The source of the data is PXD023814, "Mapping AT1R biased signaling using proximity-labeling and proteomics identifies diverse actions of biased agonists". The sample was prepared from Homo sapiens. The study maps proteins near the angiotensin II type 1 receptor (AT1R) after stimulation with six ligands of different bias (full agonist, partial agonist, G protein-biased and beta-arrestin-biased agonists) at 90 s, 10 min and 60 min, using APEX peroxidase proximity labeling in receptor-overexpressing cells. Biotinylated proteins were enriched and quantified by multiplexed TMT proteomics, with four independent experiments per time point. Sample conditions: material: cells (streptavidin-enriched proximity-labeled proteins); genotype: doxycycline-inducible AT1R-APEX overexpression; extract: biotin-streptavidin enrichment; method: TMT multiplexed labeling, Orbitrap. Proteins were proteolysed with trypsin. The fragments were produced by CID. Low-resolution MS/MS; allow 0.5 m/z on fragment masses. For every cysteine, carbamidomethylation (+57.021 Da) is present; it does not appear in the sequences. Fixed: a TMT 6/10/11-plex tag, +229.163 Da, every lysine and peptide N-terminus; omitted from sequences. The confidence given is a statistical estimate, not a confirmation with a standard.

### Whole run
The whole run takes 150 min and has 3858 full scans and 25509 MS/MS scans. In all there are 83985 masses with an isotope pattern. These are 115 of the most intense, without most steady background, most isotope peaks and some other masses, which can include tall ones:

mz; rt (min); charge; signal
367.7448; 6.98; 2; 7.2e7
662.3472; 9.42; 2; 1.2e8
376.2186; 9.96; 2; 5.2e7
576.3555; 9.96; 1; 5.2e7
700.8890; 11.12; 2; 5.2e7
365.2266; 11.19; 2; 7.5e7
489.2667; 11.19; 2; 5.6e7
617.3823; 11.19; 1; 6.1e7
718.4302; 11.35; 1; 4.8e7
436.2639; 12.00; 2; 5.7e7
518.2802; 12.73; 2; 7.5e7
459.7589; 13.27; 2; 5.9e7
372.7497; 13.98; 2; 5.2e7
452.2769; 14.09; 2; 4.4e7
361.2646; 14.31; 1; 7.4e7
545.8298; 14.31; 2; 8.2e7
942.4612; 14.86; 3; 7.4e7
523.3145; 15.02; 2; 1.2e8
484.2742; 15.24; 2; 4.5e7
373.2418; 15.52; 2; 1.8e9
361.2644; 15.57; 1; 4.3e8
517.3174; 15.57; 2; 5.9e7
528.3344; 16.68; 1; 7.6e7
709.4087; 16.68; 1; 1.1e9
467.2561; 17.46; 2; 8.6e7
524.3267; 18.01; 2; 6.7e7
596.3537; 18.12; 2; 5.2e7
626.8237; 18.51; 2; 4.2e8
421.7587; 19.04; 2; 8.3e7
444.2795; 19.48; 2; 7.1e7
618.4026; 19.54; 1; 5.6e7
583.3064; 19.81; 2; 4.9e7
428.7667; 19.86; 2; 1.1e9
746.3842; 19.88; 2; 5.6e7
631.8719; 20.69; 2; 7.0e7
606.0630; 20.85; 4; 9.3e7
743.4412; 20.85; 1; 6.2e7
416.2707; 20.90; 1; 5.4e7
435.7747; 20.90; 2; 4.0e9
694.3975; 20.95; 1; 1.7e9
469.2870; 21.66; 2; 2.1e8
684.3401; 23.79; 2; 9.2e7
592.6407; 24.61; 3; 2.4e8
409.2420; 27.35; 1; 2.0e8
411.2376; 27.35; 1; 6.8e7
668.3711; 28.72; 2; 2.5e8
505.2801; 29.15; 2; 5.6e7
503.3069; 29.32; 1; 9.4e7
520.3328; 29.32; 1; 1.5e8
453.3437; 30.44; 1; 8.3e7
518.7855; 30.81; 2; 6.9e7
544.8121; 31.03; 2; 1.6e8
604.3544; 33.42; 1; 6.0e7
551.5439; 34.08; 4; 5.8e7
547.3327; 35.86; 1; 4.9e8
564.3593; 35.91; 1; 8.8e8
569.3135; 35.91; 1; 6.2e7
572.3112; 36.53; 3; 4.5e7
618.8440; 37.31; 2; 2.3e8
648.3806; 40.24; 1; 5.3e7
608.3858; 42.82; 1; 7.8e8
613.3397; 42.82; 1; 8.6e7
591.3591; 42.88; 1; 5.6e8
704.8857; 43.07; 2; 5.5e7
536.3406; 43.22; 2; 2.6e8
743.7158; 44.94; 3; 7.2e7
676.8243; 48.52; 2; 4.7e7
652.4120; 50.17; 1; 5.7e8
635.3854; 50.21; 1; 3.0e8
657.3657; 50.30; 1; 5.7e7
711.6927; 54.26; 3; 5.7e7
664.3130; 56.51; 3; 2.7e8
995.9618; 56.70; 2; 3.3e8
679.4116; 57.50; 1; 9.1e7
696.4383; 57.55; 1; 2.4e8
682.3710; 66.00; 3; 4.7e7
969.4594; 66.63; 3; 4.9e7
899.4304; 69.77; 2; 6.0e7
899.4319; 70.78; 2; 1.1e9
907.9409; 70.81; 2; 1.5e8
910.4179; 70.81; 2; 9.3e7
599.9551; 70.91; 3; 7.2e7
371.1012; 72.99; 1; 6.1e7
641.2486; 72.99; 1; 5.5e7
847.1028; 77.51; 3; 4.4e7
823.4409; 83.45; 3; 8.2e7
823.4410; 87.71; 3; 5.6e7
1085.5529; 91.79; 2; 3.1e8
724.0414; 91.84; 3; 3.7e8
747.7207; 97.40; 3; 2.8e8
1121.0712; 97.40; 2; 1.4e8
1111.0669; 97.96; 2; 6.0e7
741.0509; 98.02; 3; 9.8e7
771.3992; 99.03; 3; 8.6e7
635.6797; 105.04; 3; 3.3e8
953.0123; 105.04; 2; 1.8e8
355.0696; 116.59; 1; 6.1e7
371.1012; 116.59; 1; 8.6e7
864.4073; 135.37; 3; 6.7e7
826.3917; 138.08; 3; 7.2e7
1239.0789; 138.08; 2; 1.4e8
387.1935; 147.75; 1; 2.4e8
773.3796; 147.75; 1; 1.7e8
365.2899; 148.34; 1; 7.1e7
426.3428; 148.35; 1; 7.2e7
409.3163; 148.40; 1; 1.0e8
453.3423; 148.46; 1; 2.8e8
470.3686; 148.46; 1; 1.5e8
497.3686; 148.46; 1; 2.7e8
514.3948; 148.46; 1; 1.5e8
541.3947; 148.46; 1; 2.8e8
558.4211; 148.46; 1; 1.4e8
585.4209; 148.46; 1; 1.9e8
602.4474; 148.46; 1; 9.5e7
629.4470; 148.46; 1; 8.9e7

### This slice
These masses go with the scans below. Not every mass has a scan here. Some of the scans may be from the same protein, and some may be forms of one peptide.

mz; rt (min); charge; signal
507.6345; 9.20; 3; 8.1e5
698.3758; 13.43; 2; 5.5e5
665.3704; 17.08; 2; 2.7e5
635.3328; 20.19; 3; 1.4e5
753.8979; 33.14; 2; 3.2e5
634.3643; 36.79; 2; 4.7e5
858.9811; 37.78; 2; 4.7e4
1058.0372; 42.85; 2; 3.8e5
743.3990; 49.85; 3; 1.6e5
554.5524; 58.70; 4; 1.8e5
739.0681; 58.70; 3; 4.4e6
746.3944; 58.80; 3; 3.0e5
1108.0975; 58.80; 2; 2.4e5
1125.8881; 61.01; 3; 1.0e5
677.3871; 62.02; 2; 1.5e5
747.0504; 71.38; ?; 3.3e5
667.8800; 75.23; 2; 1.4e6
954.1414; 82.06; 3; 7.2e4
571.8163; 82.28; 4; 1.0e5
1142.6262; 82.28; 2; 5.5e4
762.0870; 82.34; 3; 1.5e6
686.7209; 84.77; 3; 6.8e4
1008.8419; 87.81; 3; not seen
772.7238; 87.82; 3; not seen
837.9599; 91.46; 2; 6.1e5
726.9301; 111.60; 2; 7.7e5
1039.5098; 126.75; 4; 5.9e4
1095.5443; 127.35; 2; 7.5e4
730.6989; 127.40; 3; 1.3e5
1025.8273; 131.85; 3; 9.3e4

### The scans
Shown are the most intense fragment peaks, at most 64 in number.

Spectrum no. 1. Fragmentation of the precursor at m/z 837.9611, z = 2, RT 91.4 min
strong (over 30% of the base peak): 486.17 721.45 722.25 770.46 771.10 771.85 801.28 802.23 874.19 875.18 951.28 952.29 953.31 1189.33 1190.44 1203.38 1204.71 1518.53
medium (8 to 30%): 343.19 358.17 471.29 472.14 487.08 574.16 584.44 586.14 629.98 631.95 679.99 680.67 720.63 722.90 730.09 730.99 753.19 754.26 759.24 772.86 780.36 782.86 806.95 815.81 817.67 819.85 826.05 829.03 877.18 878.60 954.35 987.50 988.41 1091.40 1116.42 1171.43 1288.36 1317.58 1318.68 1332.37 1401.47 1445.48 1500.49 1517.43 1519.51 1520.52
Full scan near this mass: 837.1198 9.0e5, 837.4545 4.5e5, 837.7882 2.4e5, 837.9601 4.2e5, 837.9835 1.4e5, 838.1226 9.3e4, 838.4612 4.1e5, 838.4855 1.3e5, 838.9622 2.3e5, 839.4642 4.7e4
Assignment: LEGTEDLSDVLVR
Confidence: very high
From: Condensin complex subunit 2 (NCAPH, Q15003)
Peak assignments: b9 = 1189.33, y4 = 486.17, b6 = 874.19, y7 = 801.28, y7 iso1 = 802.23, b9 iso1 = 1190.44, y11 = 1203.38, b6 iso1 = 875.18, b2 = 472.14, y12 = 1332.37, y4 iso1 = 487.08, b12 = 1500.49, precursor-18^2+ = 829.03, b11 = 1401.47, b1 = 343.19, b10 = 1288.36, b5 = 759.24, b9-18 = 1171.43

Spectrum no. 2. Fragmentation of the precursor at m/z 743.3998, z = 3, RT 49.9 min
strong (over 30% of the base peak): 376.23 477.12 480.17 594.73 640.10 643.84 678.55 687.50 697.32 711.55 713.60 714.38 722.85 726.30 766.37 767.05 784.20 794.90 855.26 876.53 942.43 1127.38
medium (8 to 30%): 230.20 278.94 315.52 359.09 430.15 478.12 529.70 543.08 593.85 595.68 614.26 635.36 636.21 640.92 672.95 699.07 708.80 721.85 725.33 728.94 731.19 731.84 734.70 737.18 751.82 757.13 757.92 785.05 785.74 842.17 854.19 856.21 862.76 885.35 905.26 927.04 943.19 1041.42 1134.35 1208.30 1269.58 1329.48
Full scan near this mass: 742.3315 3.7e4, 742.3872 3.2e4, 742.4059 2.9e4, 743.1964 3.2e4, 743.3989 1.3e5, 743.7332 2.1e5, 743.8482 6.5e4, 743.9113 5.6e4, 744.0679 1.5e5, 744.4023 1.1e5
Assignment: REDTLDVEVSASGYTK
Confidence: very high
From: Serine/threonine-protein kinase RIO2 (RIOK2, Q9BVS4)
Peak assignments: b6^2+ = 480.17, y4 = 697.32, b9^2+ = 643.84, b10^2+ = 687.50, b14^2+ = 876.53, b8^2+ = 594.73, b12^2+ = 766.37, y2 = 477.12, b11^2+ = 722.85, y5 = 784.20, b13^2+ = 794.90, y7 = 942.43, y3 = 640.10, y1 = 376.23, y6 = 855.26, b15^2+ = 927.04, y1-17 = 359.09, y5 iso1 = 785.05, y10 = 1269.58, b7^2+ = 529.70, b13-18^2+ = 785.74, y6 iso1 = 856.21, b4 = 731.19, b3^2+ = 315.52, y8 = 1041.42, y2 iso1 = 478.12

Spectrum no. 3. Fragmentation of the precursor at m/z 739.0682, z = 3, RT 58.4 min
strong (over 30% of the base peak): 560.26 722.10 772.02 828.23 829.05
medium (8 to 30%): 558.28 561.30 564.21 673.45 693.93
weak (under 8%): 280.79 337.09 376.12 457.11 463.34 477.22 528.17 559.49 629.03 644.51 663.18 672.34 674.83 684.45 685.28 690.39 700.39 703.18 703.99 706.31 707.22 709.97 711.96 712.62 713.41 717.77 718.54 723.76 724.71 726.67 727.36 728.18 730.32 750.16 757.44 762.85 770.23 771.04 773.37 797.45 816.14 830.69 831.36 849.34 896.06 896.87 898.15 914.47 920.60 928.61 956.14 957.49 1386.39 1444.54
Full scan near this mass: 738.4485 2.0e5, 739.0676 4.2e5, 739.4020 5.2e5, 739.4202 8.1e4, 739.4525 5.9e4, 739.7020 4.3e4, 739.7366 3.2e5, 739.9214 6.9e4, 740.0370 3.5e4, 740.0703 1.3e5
Assignment: QVTPDGESDEVGVIPSK
Confidence: very high
From: Disks large homolog 1 (DLG1, Q12959)
Peak assignments: b13^2+ = 772.02, b14^2+ = 828.23, y3 = 560.26, b12^2+ = 722.10, y3 iso1 = 561.30, y4 = 673.45, b11^2+ = 693.93, b3 = 558.28, y1 = 376.12, b2 = 457.11, b7 = 956.14, y3^2+ = 280.79, y2 = 463.34, y4^2+ = 337.09

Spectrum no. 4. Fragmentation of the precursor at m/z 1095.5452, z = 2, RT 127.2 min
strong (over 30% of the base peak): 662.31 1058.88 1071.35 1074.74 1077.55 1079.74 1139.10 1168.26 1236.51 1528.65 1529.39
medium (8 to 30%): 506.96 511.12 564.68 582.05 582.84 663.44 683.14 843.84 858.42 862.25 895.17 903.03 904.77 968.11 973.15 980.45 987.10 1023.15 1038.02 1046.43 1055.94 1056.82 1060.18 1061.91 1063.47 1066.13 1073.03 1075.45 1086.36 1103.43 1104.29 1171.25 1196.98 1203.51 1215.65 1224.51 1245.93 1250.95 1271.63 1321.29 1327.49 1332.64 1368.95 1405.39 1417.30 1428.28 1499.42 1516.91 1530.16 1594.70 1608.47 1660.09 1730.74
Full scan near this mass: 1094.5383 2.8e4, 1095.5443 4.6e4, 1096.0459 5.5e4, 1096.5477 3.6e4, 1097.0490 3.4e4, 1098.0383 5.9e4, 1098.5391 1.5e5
Assignment: TESDLSIEVEFEYPFR
Confidence: very high
From: Synaptophysin (SYP, P08247)
Peak assignments: b4 = 662.31, y12 = 1528.65, b6 = 862.25, b8 = 1104.29, b10 = 1332.64, y9 = 1215.65, y4 = 582.05, y6 = 858.42, y14 = 1730.74, b4 iso1 = 663.44, b9 = 1203.51

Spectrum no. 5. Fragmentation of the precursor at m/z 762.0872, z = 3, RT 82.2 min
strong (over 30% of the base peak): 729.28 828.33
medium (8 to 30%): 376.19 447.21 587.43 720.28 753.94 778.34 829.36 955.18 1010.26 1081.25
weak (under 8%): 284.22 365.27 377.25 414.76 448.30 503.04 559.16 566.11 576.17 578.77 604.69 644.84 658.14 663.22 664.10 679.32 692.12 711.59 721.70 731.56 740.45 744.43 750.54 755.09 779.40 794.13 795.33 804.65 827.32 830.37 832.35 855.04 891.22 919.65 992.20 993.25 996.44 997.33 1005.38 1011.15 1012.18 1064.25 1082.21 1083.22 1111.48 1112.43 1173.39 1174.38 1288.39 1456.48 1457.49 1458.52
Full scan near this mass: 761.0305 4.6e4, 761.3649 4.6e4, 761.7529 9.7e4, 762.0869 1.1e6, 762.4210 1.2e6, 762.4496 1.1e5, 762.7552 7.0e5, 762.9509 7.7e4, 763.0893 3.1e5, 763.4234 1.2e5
Assignment: TVEVAVPADPANLDSEAK
Confidence: very high
From: Acetyl-CoA carboxylase 2 (ACACB, O00763)
Peak assignments: b5 = 729.28, b6 = 828.33, b6 iso1 = 829.36, y2 = 447.21, y1 = 376.19, y5 or y13^2+ = 778.34, b13^2+ = 753.94, y9^2+ = 587.43, y12-17^2+ or y12-18^2+ = 720.28, b17^2+ = 955.18, b9 = 1111.48, y12 = 1456.48, y12 iso1 = 1457.49, y4 = 663.22, y10^2+ = 644.84, y3 = 576.17, y9 = 1173.39, b9 iso1 = 1112.43, y2 iso1 = 448.30, y9 iso1 = 1174.38, b8 = 996.44, b4 = 658.14, y6 = 891.22, y7 = 1005.38, y1 iso1 = 377.25, b8 iso1 = 997.33, y4 iso1 = 664.10

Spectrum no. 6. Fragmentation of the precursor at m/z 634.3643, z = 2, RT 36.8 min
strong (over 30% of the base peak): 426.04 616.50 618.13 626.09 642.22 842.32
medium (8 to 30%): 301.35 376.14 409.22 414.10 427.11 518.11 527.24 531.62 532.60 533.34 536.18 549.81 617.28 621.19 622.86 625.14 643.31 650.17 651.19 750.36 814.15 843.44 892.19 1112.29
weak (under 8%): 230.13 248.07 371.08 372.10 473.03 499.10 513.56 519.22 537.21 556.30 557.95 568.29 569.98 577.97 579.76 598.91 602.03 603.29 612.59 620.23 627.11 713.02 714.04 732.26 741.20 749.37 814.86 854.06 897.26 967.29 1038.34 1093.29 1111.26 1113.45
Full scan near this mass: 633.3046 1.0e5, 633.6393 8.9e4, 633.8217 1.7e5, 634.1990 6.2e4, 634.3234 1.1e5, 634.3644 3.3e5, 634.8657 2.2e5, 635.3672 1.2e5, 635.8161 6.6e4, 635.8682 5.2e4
Assignment: AILDAEPGPR
Confidence: very high
From: TBC1 domain family member 10A (TBC1D10A, Q9BXI6)
Peak assignments: y4 = 426.04, b6 = 842.32, b4 = 642.22, y6 = 626.09, y4 iso1 = 427.11, precursor-18^2+ = 625.14, b6 iso1 = 843.44, b4 iso1 = 643.31, b2 = 414.10, b3 = 527.24, y9 = 967.29, y7^2+ = 371.08, y7 = 741.20, y6 iso1 = 627.11

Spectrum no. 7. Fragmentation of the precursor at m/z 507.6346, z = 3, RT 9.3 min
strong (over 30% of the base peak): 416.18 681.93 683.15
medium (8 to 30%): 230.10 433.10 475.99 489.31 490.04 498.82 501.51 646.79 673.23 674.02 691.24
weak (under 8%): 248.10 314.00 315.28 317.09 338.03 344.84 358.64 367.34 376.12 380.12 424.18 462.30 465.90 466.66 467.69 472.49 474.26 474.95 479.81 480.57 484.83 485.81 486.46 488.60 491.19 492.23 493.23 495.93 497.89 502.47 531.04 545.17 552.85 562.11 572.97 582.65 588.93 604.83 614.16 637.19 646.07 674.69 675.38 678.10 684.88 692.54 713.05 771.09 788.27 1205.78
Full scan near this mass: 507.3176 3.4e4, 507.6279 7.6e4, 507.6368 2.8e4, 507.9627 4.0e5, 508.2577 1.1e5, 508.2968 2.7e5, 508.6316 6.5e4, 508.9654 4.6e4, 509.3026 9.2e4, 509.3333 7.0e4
Assignment: unassigned

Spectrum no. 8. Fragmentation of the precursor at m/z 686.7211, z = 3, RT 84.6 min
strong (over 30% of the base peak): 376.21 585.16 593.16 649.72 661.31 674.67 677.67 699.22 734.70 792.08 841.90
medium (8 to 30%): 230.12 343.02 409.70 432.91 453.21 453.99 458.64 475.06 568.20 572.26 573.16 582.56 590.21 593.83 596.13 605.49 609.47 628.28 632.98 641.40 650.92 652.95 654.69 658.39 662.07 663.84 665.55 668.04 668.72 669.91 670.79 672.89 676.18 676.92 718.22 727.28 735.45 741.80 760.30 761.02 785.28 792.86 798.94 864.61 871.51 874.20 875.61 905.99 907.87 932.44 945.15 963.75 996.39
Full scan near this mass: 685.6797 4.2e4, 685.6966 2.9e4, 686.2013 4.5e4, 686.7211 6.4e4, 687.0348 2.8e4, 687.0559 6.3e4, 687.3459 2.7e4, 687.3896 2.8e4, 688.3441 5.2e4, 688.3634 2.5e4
Assignment: DIQDENQLLVADVK
Confidence: high
From: Syntaxin-11 (STX11, O75558)
Peak assignments: b13^2+ = 841.90, y1 = 376.21, b9^2+ = 649.72, b10^2+ = 699.22, b8^2+ = 593.16, y4 = 661.31, b12^2+ or y12-18^2+ = 792.08, b11^2+ = 734.70, y3 = 590.21, y3-18 = 572.26, y5 = 760.30, b3-18 = 568.20

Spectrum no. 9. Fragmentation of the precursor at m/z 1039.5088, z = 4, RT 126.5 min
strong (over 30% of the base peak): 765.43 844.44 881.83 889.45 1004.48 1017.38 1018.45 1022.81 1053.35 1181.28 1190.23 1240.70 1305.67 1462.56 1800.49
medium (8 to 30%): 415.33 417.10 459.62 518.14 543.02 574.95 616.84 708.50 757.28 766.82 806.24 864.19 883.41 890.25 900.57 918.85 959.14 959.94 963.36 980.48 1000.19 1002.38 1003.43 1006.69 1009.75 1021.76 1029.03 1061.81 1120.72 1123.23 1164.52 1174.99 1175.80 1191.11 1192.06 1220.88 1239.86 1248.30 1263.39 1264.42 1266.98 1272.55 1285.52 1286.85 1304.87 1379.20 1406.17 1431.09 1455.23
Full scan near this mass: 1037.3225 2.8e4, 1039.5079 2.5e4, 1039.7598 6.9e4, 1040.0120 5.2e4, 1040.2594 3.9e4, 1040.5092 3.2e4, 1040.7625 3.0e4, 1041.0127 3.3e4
Assignment: ANPPPVLVNTDSLETPTYVNGTDADYEYEEITLER
Confidence: high
From: Disks large homolog 1 (DLG1, Q12959)
Peak assignments: y9 = 1181.28, y7 = 889.45, b8 = 1017.38, y25^2+ = 1462.56, b7-18 = 900.57, b2 = 415.33, y7 iso1 = 890.25, y22^2+ = 1304.87, y4 = 518.14, y21^2+ = 1239.86, b25^2+ = 1406.17, y9-17 = 1164.52, y3 = 417.10

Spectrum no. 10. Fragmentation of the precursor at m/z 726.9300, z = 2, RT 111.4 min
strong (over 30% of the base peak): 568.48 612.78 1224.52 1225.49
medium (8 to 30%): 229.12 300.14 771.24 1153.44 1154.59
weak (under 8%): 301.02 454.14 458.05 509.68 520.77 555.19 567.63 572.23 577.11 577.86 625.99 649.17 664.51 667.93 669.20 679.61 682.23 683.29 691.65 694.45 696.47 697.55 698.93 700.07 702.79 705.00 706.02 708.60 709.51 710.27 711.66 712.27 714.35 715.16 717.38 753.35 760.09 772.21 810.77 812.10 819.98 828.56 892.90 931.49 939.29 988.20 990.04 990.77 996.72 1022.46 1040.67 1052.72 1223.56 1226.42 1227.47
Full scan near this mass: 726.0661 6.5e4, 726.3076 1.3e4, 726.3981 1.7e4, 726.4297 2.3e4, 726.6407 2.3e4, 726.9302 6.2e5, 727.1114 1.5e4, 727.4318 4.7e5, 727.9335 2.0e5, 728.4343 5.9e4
Assignment: IVEEAPATIAPL
Confidence: very high
From: Acetyl-CoA carboxylase 2 (ACACB, O00763)
Peak assignments: b10 = 1224.52, b10 iso1 = 1225.49, b9 = 1153.44, y2 = 229.12, b9 iso1 = 1154.59, y3 = 300.14, b5 = 771.24, b8 = 1040.67, b7 = 939.29, b4 = 700.07, b5 iso1 = 772.21

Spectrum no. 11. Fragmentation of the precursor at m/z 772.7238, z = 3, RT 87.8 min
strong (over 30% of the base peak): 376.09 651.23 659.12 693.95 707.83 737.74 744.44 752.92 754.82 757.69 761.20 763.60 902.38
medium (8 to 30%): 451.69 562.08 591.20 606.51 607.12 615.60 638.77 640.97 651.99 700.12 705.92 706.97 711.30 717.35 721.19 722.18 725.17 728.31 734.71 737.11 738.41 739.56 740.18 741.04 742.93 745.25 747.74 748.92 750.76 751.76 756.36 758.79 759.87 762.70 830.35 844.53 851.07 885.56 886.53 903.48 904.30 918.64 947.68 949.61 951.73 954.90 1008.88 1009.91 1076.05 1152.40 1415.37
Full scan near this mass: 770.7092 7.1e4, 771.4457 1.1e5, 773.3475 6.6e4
Assignment: EEIFHDDDAIPGWEGK
Confidence: very high
From: Dixin (DIXDC1, Q155Q3)
Peak assignments: y6 = 902.38, b9^2+ = 651.23, b10^2+ = 707.83, y10^2+ = 659.12, y1 = 376.09, b5 = 885.56, y6 iso1 = 903.48, b11^2+ = 756.36

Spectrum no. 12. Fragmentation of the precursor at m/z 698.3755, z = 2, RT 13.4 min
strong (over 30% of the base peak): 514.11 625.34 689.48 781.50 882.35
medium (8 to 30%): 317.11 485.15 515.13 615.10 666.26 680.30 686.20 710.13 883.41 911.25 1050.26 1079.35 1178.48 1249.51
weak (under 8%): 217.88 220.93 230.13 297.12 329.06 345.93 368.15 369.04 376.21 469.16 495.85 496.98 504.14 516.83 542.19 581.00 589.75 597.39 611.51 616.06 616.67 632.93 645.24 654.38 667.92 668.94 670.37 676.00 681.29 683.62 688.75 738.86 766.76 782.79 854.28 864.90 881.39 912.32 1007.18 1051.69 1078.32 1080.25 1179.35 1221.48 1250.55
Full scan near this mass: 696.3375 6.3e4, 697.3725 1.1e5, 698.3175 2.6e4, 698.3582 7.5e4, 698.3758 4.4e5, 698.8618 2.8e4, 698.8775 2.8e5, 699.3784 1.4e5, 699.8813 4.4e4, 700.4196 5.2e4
Assignment: SPAGPAATPAQAQ
Confidence: very high
From: Treacle protein (TCOF1, Q13428)
Peak assignments: b8 = 882.35, y5 = 514.11, precursor-18^2+ = 689.48, y6 = 615.10, b8 iso1 = 883.41, y12 = 1079.35, y5 iso1 = 515.13, b11 = 1178.48, b3 = 485.15, b6 = 710.13, y10 = 911.25, y7 = 686.20, b1 = 317.11, b12 = 1249.51, y6 iso1 = 616.06, b11 iso1 = 1179.35, y9 = 854.28, b4 = 542.19, y10 iso1 = 912.32, y12 iso1 = 1080.25, b12 iso1 = 1250.55, y2 = 217.88, y3 = 345.93

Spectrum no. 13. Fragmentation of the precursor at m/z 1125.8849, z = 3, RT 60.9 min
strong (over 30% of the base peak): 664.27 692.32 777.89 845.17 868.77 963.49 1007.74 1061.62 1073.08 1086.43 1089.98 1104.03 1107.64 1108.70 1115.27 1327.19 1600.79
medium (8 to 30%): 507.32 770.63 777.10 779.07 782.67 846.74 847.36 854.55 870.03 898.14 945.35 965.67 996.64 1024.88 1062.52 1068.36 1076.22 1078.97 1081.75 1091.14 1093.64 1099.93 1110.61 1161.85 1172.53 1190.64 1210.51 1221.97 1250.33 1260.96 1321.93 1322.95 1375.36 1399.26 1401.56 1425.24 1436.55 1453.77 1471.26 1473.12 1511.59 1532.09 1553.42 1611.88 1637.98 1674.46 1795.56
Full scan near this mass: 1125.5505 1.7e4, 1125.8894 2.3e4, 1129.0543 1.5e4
Assignment: unassigned

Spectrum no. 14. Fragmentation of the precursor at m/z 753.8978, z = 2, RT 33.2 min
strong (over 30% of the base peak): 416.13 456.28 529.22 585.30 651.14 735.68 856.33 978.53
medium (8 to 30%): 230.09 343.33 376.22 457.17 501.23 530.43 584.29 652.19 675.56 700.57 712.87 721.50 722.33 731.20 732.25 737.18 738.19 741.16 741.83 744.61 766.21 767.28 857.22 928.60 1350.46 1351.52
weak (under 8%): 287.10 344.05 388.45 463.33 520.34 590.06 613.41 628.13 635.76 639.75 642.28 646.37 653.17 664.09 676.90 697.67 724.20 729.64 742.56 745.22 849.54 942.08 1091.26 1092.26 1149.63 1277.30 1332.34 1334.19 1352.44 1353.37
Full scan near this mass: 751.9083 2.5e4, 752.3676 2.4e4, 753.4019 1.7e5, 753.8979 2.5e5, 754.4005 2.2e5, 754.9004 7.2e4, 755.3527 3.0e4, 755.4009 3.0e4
Assignment: GEIPDDMGSK
Confidence: very high
From: Disks large homolog 1 (DLG1, Q12959)
Peak assignments: y7 = 978.53, y4 = 651.14, b2 = 416.13, b3 = 529.22, b6 = 856.33, y5 = 766.21, b5 = 741.16, y4 iso1 = 652.19, a3 = 501.23, y5 iso1 = 767.28, y1 = 376.22, b6 iso1 = 857.22, precursor-18^2+ = 744.61, b1 = 287.10, y3 = 520.34, y2 = 463.33

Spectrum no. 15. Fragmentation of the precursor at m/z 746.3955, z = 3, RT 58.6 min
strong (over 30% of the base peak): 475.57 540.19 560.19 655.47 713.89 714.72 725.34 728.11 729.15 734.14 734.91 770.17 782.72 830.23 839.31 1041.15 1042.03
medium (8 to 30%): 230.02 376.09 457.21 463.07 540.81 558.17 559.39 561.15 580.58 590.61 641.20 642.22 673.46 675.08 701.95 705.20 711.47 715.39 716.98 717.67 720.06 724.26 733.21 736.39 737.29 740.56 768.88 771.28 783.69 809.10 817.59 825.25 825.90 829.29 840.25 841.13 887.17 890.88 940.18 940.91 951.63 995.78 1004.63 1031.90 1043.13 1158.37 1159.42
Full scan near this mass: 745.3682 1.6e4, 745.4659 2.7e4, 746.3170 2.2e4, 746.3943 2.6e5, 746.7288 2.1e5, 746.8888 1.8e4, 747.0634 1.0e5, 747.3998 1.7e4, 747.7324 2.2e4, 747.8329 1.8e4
Compared with scan 3, this peptide measures about 21.98 Da heavier. Recurring here: that scan's b2, b3, y1, y2, y3 and y4. Shifted by that mass, divided by the ion's charge: that scan's b12^2+ to 733.21, b13^2+ to 782.72, b14^2+ to 839.31.
Assignment: QVTPDGESDEVGVIPSK, carrying a sodium ion in place of a proton (+21.982 Da) at an undetermined site
Confidence: high
From: Disks large homolog 1 (DLG1, Q12959)
Peak assignments: y12^2+ = 734.14, y3 = 560.19, b13^2+ = 782.72, b14^2+ = 839.31, b5 = 770.17, b10^2+ or b4 = 655.47, b14-18^2+ = 830.23, y8^2+ = 540.19, y10^2+ = 641.20, b3 = 558.17, b12^2+ = 733.21, precursor-18^3+ = 740.56, y1 = 376.09, b5 iso1 = 771.28, y2 = 463.07, b12-18^2+ = 724.26, y4 = 673.46, y6 = 829.29, y15^2+ = 890.88, b9 = 1158.37, y3 iso1 = 561.15, b2 = 457.21

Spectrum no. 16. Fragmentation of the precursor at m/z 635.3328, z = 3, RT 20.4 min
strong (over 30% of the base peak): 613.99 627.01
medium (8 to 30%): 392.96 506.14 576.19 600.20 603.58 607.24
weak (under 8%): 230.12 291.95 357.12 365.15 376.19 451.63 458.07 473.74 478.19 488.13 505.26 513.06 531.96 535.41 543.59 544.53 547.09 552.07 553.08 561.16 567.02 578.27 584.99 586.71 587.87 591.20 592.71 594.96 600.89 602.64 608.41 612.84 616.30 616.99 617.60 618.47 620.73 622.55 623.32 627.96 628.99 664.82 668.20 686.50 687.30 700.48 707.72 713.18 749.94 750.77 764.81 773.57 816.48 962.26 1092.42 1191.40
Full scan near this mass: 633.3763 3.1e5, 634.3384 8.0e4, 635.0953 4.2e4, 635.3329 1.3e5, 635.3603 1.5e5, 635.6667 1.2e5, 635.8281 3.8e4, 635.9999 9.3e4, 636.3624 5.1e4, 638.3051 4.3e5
Assignment: DLTQEM[+15.9949]EVHAEK
Confidence: very high
From: Utrophin (UTRN, P46939)
Peak assignments: y3 = 576.19, y8-18^2+ = 600.20, b4 = 687.30, y2 = 505.26, y1 = 376.19, b10^2+ = 700.48, b5 = 816.48, b8 = 1191.40, b2 = 458.07, y4^2+ = 357.12, b11^2+ = 764.81, b7 = 1092.42

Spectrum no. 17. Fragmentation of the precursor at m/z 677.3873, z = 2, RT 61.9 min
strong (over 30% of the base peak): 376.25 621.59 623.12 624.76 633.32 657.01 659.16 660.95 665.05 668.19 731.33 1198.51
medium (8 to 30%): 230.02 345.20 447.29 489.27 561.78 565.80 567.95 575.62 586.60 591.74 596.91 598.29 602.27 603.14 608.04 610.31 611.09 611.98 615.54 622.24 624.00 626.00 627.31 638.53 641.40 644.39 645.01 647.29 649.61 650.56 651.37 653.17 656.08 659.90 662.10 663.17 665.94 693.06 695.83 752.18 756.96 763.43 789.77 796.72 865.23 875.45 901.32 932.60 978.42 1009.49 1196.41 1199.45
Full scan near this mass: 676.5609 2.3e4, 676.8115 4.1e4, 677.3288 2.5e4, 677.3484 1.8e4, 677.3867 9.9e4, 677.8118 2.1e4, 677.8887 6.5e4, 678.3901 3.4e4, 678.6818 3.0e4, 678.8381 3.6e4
Assignment: DYDELLK
Confidence: very high
From: Maternal embryonic leucine zipper kinase (MELK, Q14680)
Peak assignments: precursor-18^2+ = 668.19, b3 = 623.12, y1 = 376.25, y4 = 731.33, y2 = 489.27, b6 = 978.42, b4 = 752.18, b5 = 865.23, b3 iso1 = 624.00, b1 = 345.20, y6 = 1009.49, y3 = 602.27

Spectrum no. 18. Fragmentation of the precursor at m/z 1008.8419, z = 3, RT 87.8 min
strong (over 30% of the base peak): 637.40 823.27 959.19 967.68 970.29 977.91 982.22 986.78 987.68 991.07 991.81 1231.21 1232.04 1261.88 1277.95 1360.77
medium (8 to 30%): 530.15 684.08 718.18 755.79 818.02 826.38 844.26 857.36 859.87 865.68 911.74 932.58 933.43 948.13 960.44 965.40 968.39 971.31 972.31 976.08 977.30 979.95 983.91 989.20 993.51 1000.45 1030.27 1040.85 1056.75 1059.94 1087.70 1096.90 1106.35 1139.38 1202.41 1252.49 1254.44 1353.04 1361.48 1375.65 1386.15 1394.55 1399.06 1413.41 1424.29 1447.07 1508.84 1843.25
Assignment: LDYSYDDFLDTVQETATSIGNAK
Confidence: very low
From: Sushi, von Willebrand factor type A, EGF and pentraxin domain-containing protein 1 (SVEP1, Q4LDE5), if the peptide is right
Peak assignments: b14^2+ = 967.68, b6-18 = 968.39, b9 = 1361.48

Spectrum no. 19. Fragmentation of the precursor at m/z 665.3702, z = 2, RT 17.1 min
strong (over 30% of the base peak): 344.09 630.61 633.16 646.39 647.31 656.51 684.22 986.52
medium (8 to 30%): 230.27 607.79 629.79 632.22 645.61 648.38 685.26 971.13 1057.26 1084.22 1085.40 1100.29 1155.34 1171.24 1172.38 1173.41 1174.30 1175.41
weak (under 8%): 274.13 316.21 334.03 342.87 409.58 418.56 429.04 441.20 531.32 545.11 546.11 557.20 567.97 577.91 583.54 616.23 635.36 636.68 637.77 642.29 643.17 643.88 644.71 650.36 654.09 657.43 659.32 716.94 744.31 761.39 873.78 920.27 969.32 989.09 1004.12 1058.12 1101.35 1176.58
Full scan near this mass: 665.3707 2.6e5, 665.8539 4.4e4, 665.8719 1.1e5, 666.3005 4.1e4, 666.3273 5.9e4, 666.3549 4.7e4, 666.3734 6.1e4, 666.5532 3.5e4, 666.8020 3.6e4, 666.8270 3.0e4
Assignment: NPQN[+0.9840]STVLAR
Confidence: very high
From: Treacle protein (TCOF1, Q13428)
Peak assignments: y6 = 646.39, y9 = 986.52, b1 = 344.09, b4 = 684.22, y6 iso1 = 647.31, precursor-18^2+ = 656.51, b4 iso1 = 685.26, b9 = 1155.34, b7 = 971.13, b8 = 1084.22, y7 = 761.39, a1 = 316.21, y7-17 = 744.31, y9-17 = 969.32

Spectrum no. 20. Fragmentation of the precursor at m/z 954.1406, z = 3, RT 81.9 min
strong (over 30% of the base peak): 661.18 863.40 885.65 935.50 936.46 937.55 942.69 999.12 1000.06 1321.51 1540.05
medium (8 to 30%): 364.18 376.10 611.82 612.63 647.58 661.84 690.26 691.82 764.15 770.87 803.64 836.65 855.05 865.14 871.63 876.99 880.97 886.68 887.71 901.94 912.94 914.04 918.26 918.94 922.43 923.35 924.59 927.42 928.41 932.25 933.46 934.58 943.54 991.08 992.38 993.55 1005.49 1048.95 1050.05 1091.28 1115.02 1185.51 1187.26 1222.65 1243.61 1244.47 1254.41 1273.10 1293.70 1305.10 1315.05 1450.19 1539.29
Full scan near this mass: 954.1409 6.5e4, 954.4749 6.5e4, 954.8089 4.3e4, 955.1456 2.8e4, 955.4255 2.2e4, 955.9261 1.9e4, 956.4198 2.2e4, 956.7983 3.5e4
Assignment: RNEDEEGYVPTSYVEVCLDK
Confidence: very high
From: Formin-binding protein 1 (FNBP1, Q96RU3)
Peak assignments: b9^2+ = 661.18, b9 = 1321.51, b13^2+ = 885.65, b15^2+ = 999.12, y5 = 863.40, b8^2+ = 611.82, y6 = 992.38, y7 = 1091.28, y13^2+ = 901.94, b18^2+ = 1185.51, y4 = 764.15, y1 = 376.10, y11^2+ = 770.87, b16^2+ = 1048.95, b12^2+ = 803.64, b8 = 1222.65, y8 = 1254.41

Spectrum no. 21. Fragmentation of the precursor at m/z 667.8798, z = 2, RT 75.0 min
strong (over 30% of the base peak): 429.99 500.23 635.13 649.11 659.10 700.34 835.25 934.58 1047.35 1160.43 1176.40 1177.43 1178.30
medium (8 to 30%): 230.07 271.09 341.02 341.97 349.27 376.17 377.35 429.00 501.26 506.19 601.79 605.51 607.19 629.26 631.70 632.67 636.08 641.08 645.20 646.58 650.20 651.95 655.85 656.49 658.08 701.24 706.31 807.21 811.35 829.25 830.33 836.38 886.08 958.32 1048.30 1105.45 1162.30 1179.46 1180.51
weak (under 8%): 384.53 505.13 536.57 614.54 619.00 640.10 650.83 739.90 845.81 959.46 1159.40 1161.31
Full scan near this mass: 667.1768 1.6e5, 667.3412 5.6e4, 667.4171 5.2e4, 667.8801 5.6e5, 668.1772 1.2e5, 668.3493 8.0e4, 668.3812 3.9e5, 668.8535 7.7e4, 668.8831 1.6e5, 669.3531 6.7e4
Assignment: FEEAEVIIR
Confidence: very high
From: Organic cation/carnitine transporter 2 (SLC22A5, O76082)
Peak assignments: b6 = 934.58, y4 = 500.23, b5 = 835.25, b7 = 1047.35, y6 = 700.34, b3 = 635.13, b8 = 1160.43, precursor-18^2+ = 659.10, y7 = 829.25, y8 = 958.32, b4 = 706.31, b2 = 506.19, b1 = 377.35, b7 iso1 = 1048.30, y4 iso1 = 501.26, y6 iso1 = 701.24, b5 iso1 = 836.38, b3 iso1 = 636.08, y5 = 629.26, a1 = 349.27, y7 iso1 = 830.33, y2-17 = 271.09, y7-18 = 811.35, a3 = 607.19, b8 iso1 = 1161.31, y8 iso1 = 959.46

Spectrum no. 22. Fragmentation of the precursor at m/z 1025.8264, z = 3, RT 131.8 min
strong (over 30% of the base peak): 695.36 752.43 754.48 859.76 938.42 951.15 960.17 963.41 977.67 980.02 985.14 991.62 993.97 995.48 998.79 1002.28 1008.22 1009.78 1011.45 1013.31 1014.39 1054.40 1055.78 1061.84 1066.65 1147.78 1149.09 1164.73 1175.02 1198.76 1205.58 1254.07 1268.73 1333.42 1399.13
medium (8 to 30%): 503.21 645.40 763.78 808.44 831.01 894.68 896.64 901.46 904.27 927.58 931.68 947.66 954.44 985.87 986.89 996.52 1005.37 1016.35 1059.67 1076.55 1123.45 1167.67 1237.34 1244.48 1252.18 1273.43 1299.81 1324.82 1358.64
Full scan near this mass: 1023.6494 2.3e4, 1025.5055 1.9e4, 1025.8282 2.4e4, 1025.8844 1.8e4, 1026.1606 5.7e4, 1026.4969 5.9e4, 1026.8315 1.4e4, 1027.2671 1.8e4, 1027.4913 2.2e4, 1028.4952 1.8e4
Assignment: EESFRDPAEVLGTGAEVDYLEQFGTS
Confidence: high
From: Transforming acidic coiled-coil-containing protein 3 (TACC3, Q9Y6A5)
Peak assignments: b10^2+ = 695.36, b22^2+ = 1333.42, b14^2+ = 859.76, b18^2+ = 1066.65, y12 = 1358.64, y9 = 1059.67, b13^2+ = 831.01

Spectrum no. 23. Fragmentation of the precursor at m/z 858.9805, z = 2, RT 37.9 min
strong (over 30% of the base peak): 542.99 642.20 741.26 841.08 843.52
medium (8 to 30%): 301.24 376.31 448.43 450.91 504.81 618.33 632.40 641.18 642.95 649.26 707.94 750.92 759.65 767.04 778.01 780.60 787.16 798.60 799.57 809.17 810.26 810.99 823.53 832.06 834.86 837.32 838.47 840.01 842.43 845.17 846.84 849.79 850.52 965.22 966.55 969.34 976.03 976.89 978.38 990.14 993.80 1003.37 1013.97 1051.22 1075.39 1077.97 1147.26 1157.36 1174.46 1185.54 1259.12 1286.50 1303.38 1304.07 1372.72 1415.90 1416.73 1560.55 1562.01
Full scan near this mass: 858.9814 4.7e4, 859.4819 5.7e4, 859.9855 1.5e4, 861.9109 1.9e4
Assignment: ALEVVNNNEEK
Confidence: very high
From: Secernin-3 (SCRN3, Q0VDG4)
Peak assignments: b4 = 642.20, b3 = 542.99, b5 = 741.26, y8 = 1174.46, y9-17 = 1286.50, y7 = 1075.39, y9 = 1303.38, precursor-18^2+ = 849.79, b7 = 969.34, b6-18 = 837.32

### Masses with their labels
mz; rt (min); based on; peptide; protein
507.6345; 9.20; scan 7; unassigned; -
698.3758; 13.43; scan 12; SPAGPAATPAQAQ; TCOF1
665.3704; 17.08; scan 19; NPQN[+0.9840]STVLAR; TCOF1
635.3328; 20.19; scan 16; DLTQEM[+15.9949]EVHAEK; UTRN
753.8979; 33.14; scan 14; GEIPDDMGSK; DLG1
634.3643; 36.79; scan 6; AILDAEPGPR; TBC1D10A
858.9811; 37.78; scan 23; ALEVVNNNEEK; SCRN3
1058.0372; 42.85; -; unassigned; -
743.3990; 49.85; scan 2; REDTLDVEVSASGYTK; RIOK2
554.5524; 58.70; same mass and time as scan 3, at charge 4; QVTPDGESDEVGVIPSK; DLG1
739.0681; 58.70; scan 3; QVTPDGESDEVGVIPSK; DLG1
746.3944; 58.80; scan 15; QVTPDGESDEVGVIPSK, carrying a sodium ion in place of a proton (+21.982 Da) at an undetermined site; DLG1
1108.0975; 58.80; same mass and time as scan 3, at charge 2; QVTPDGESDEVGVIPSK; DLG1
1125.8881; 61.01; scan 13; unassigned; -
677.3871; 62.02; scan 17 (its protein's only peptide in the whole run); DYDELLK; MELK (rests on one peptide)
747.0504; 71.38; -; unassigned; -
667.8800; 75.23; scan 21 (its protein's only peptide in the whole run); FEEAEVIIR; SLC22A5 (rests on one peptide)
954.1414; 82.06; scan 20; RNEDEEGYVPTSYVEVCLDK; FNBP1
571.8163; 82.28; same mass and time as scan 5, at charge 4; TVEVAVPADPANLDSEAK; ACACB
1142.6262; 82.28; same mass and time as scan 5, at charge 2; TVEVAVPADPANLDSEAK; ACACB
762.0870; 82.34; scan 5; TVEVAVPADPANLDSEAK; ACACB
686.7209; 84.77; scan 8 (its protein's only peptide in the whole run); DIQDENQLLVADVK; STX11 (rests on one peptide)
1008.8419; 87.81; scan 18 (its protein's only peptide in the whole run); LDYSYDDFLDTVQETATSIGNAK (only a guess); SVEP1, if the peptide is right (rests on one peptide)
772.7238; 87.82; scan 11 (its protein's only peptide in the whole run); EEIFHDDDAIPGWEGK; DIXDC1 (rests on one peptide)
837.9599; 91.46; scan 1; LEGTEDLSDVLVR; NCAPH
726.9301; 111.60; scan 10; IVEEAPATIAPL; ACACB
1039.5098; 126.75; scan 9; ANPPPVLVNTDSLETPTYVNGTDADYEYEEITLER; DLG1
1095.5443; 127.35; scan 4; TESDLSIEVEFEYPFR; SYP
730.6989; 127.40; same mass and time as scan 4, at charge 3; TESDLSIEVEFEYPFR; SYP
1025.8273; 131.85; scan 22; EESFRDPAEVLGTGAEVDYLEQFGTS; TACC3

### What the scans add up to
- Scans 3, 9, 14 and 15: 3 peptides of Disks large homolog 1 (DLG1, Q12959). These scans cover residues 195-229, 628-644 and 668-677 of its 904 residues.
- Scans 5 and 10: 2 peptides of Acetyl-CoA carboxylase 2 (ACACB, O00763). These scans cover residues 530-541 and 2103-2120 of its 2458 residues.
- Scans 12 and 19: 2 peptides of Treacle protein (TCOF1, Q13428). These scans cover residues 833-842 and 967-979 of its 1488 residues.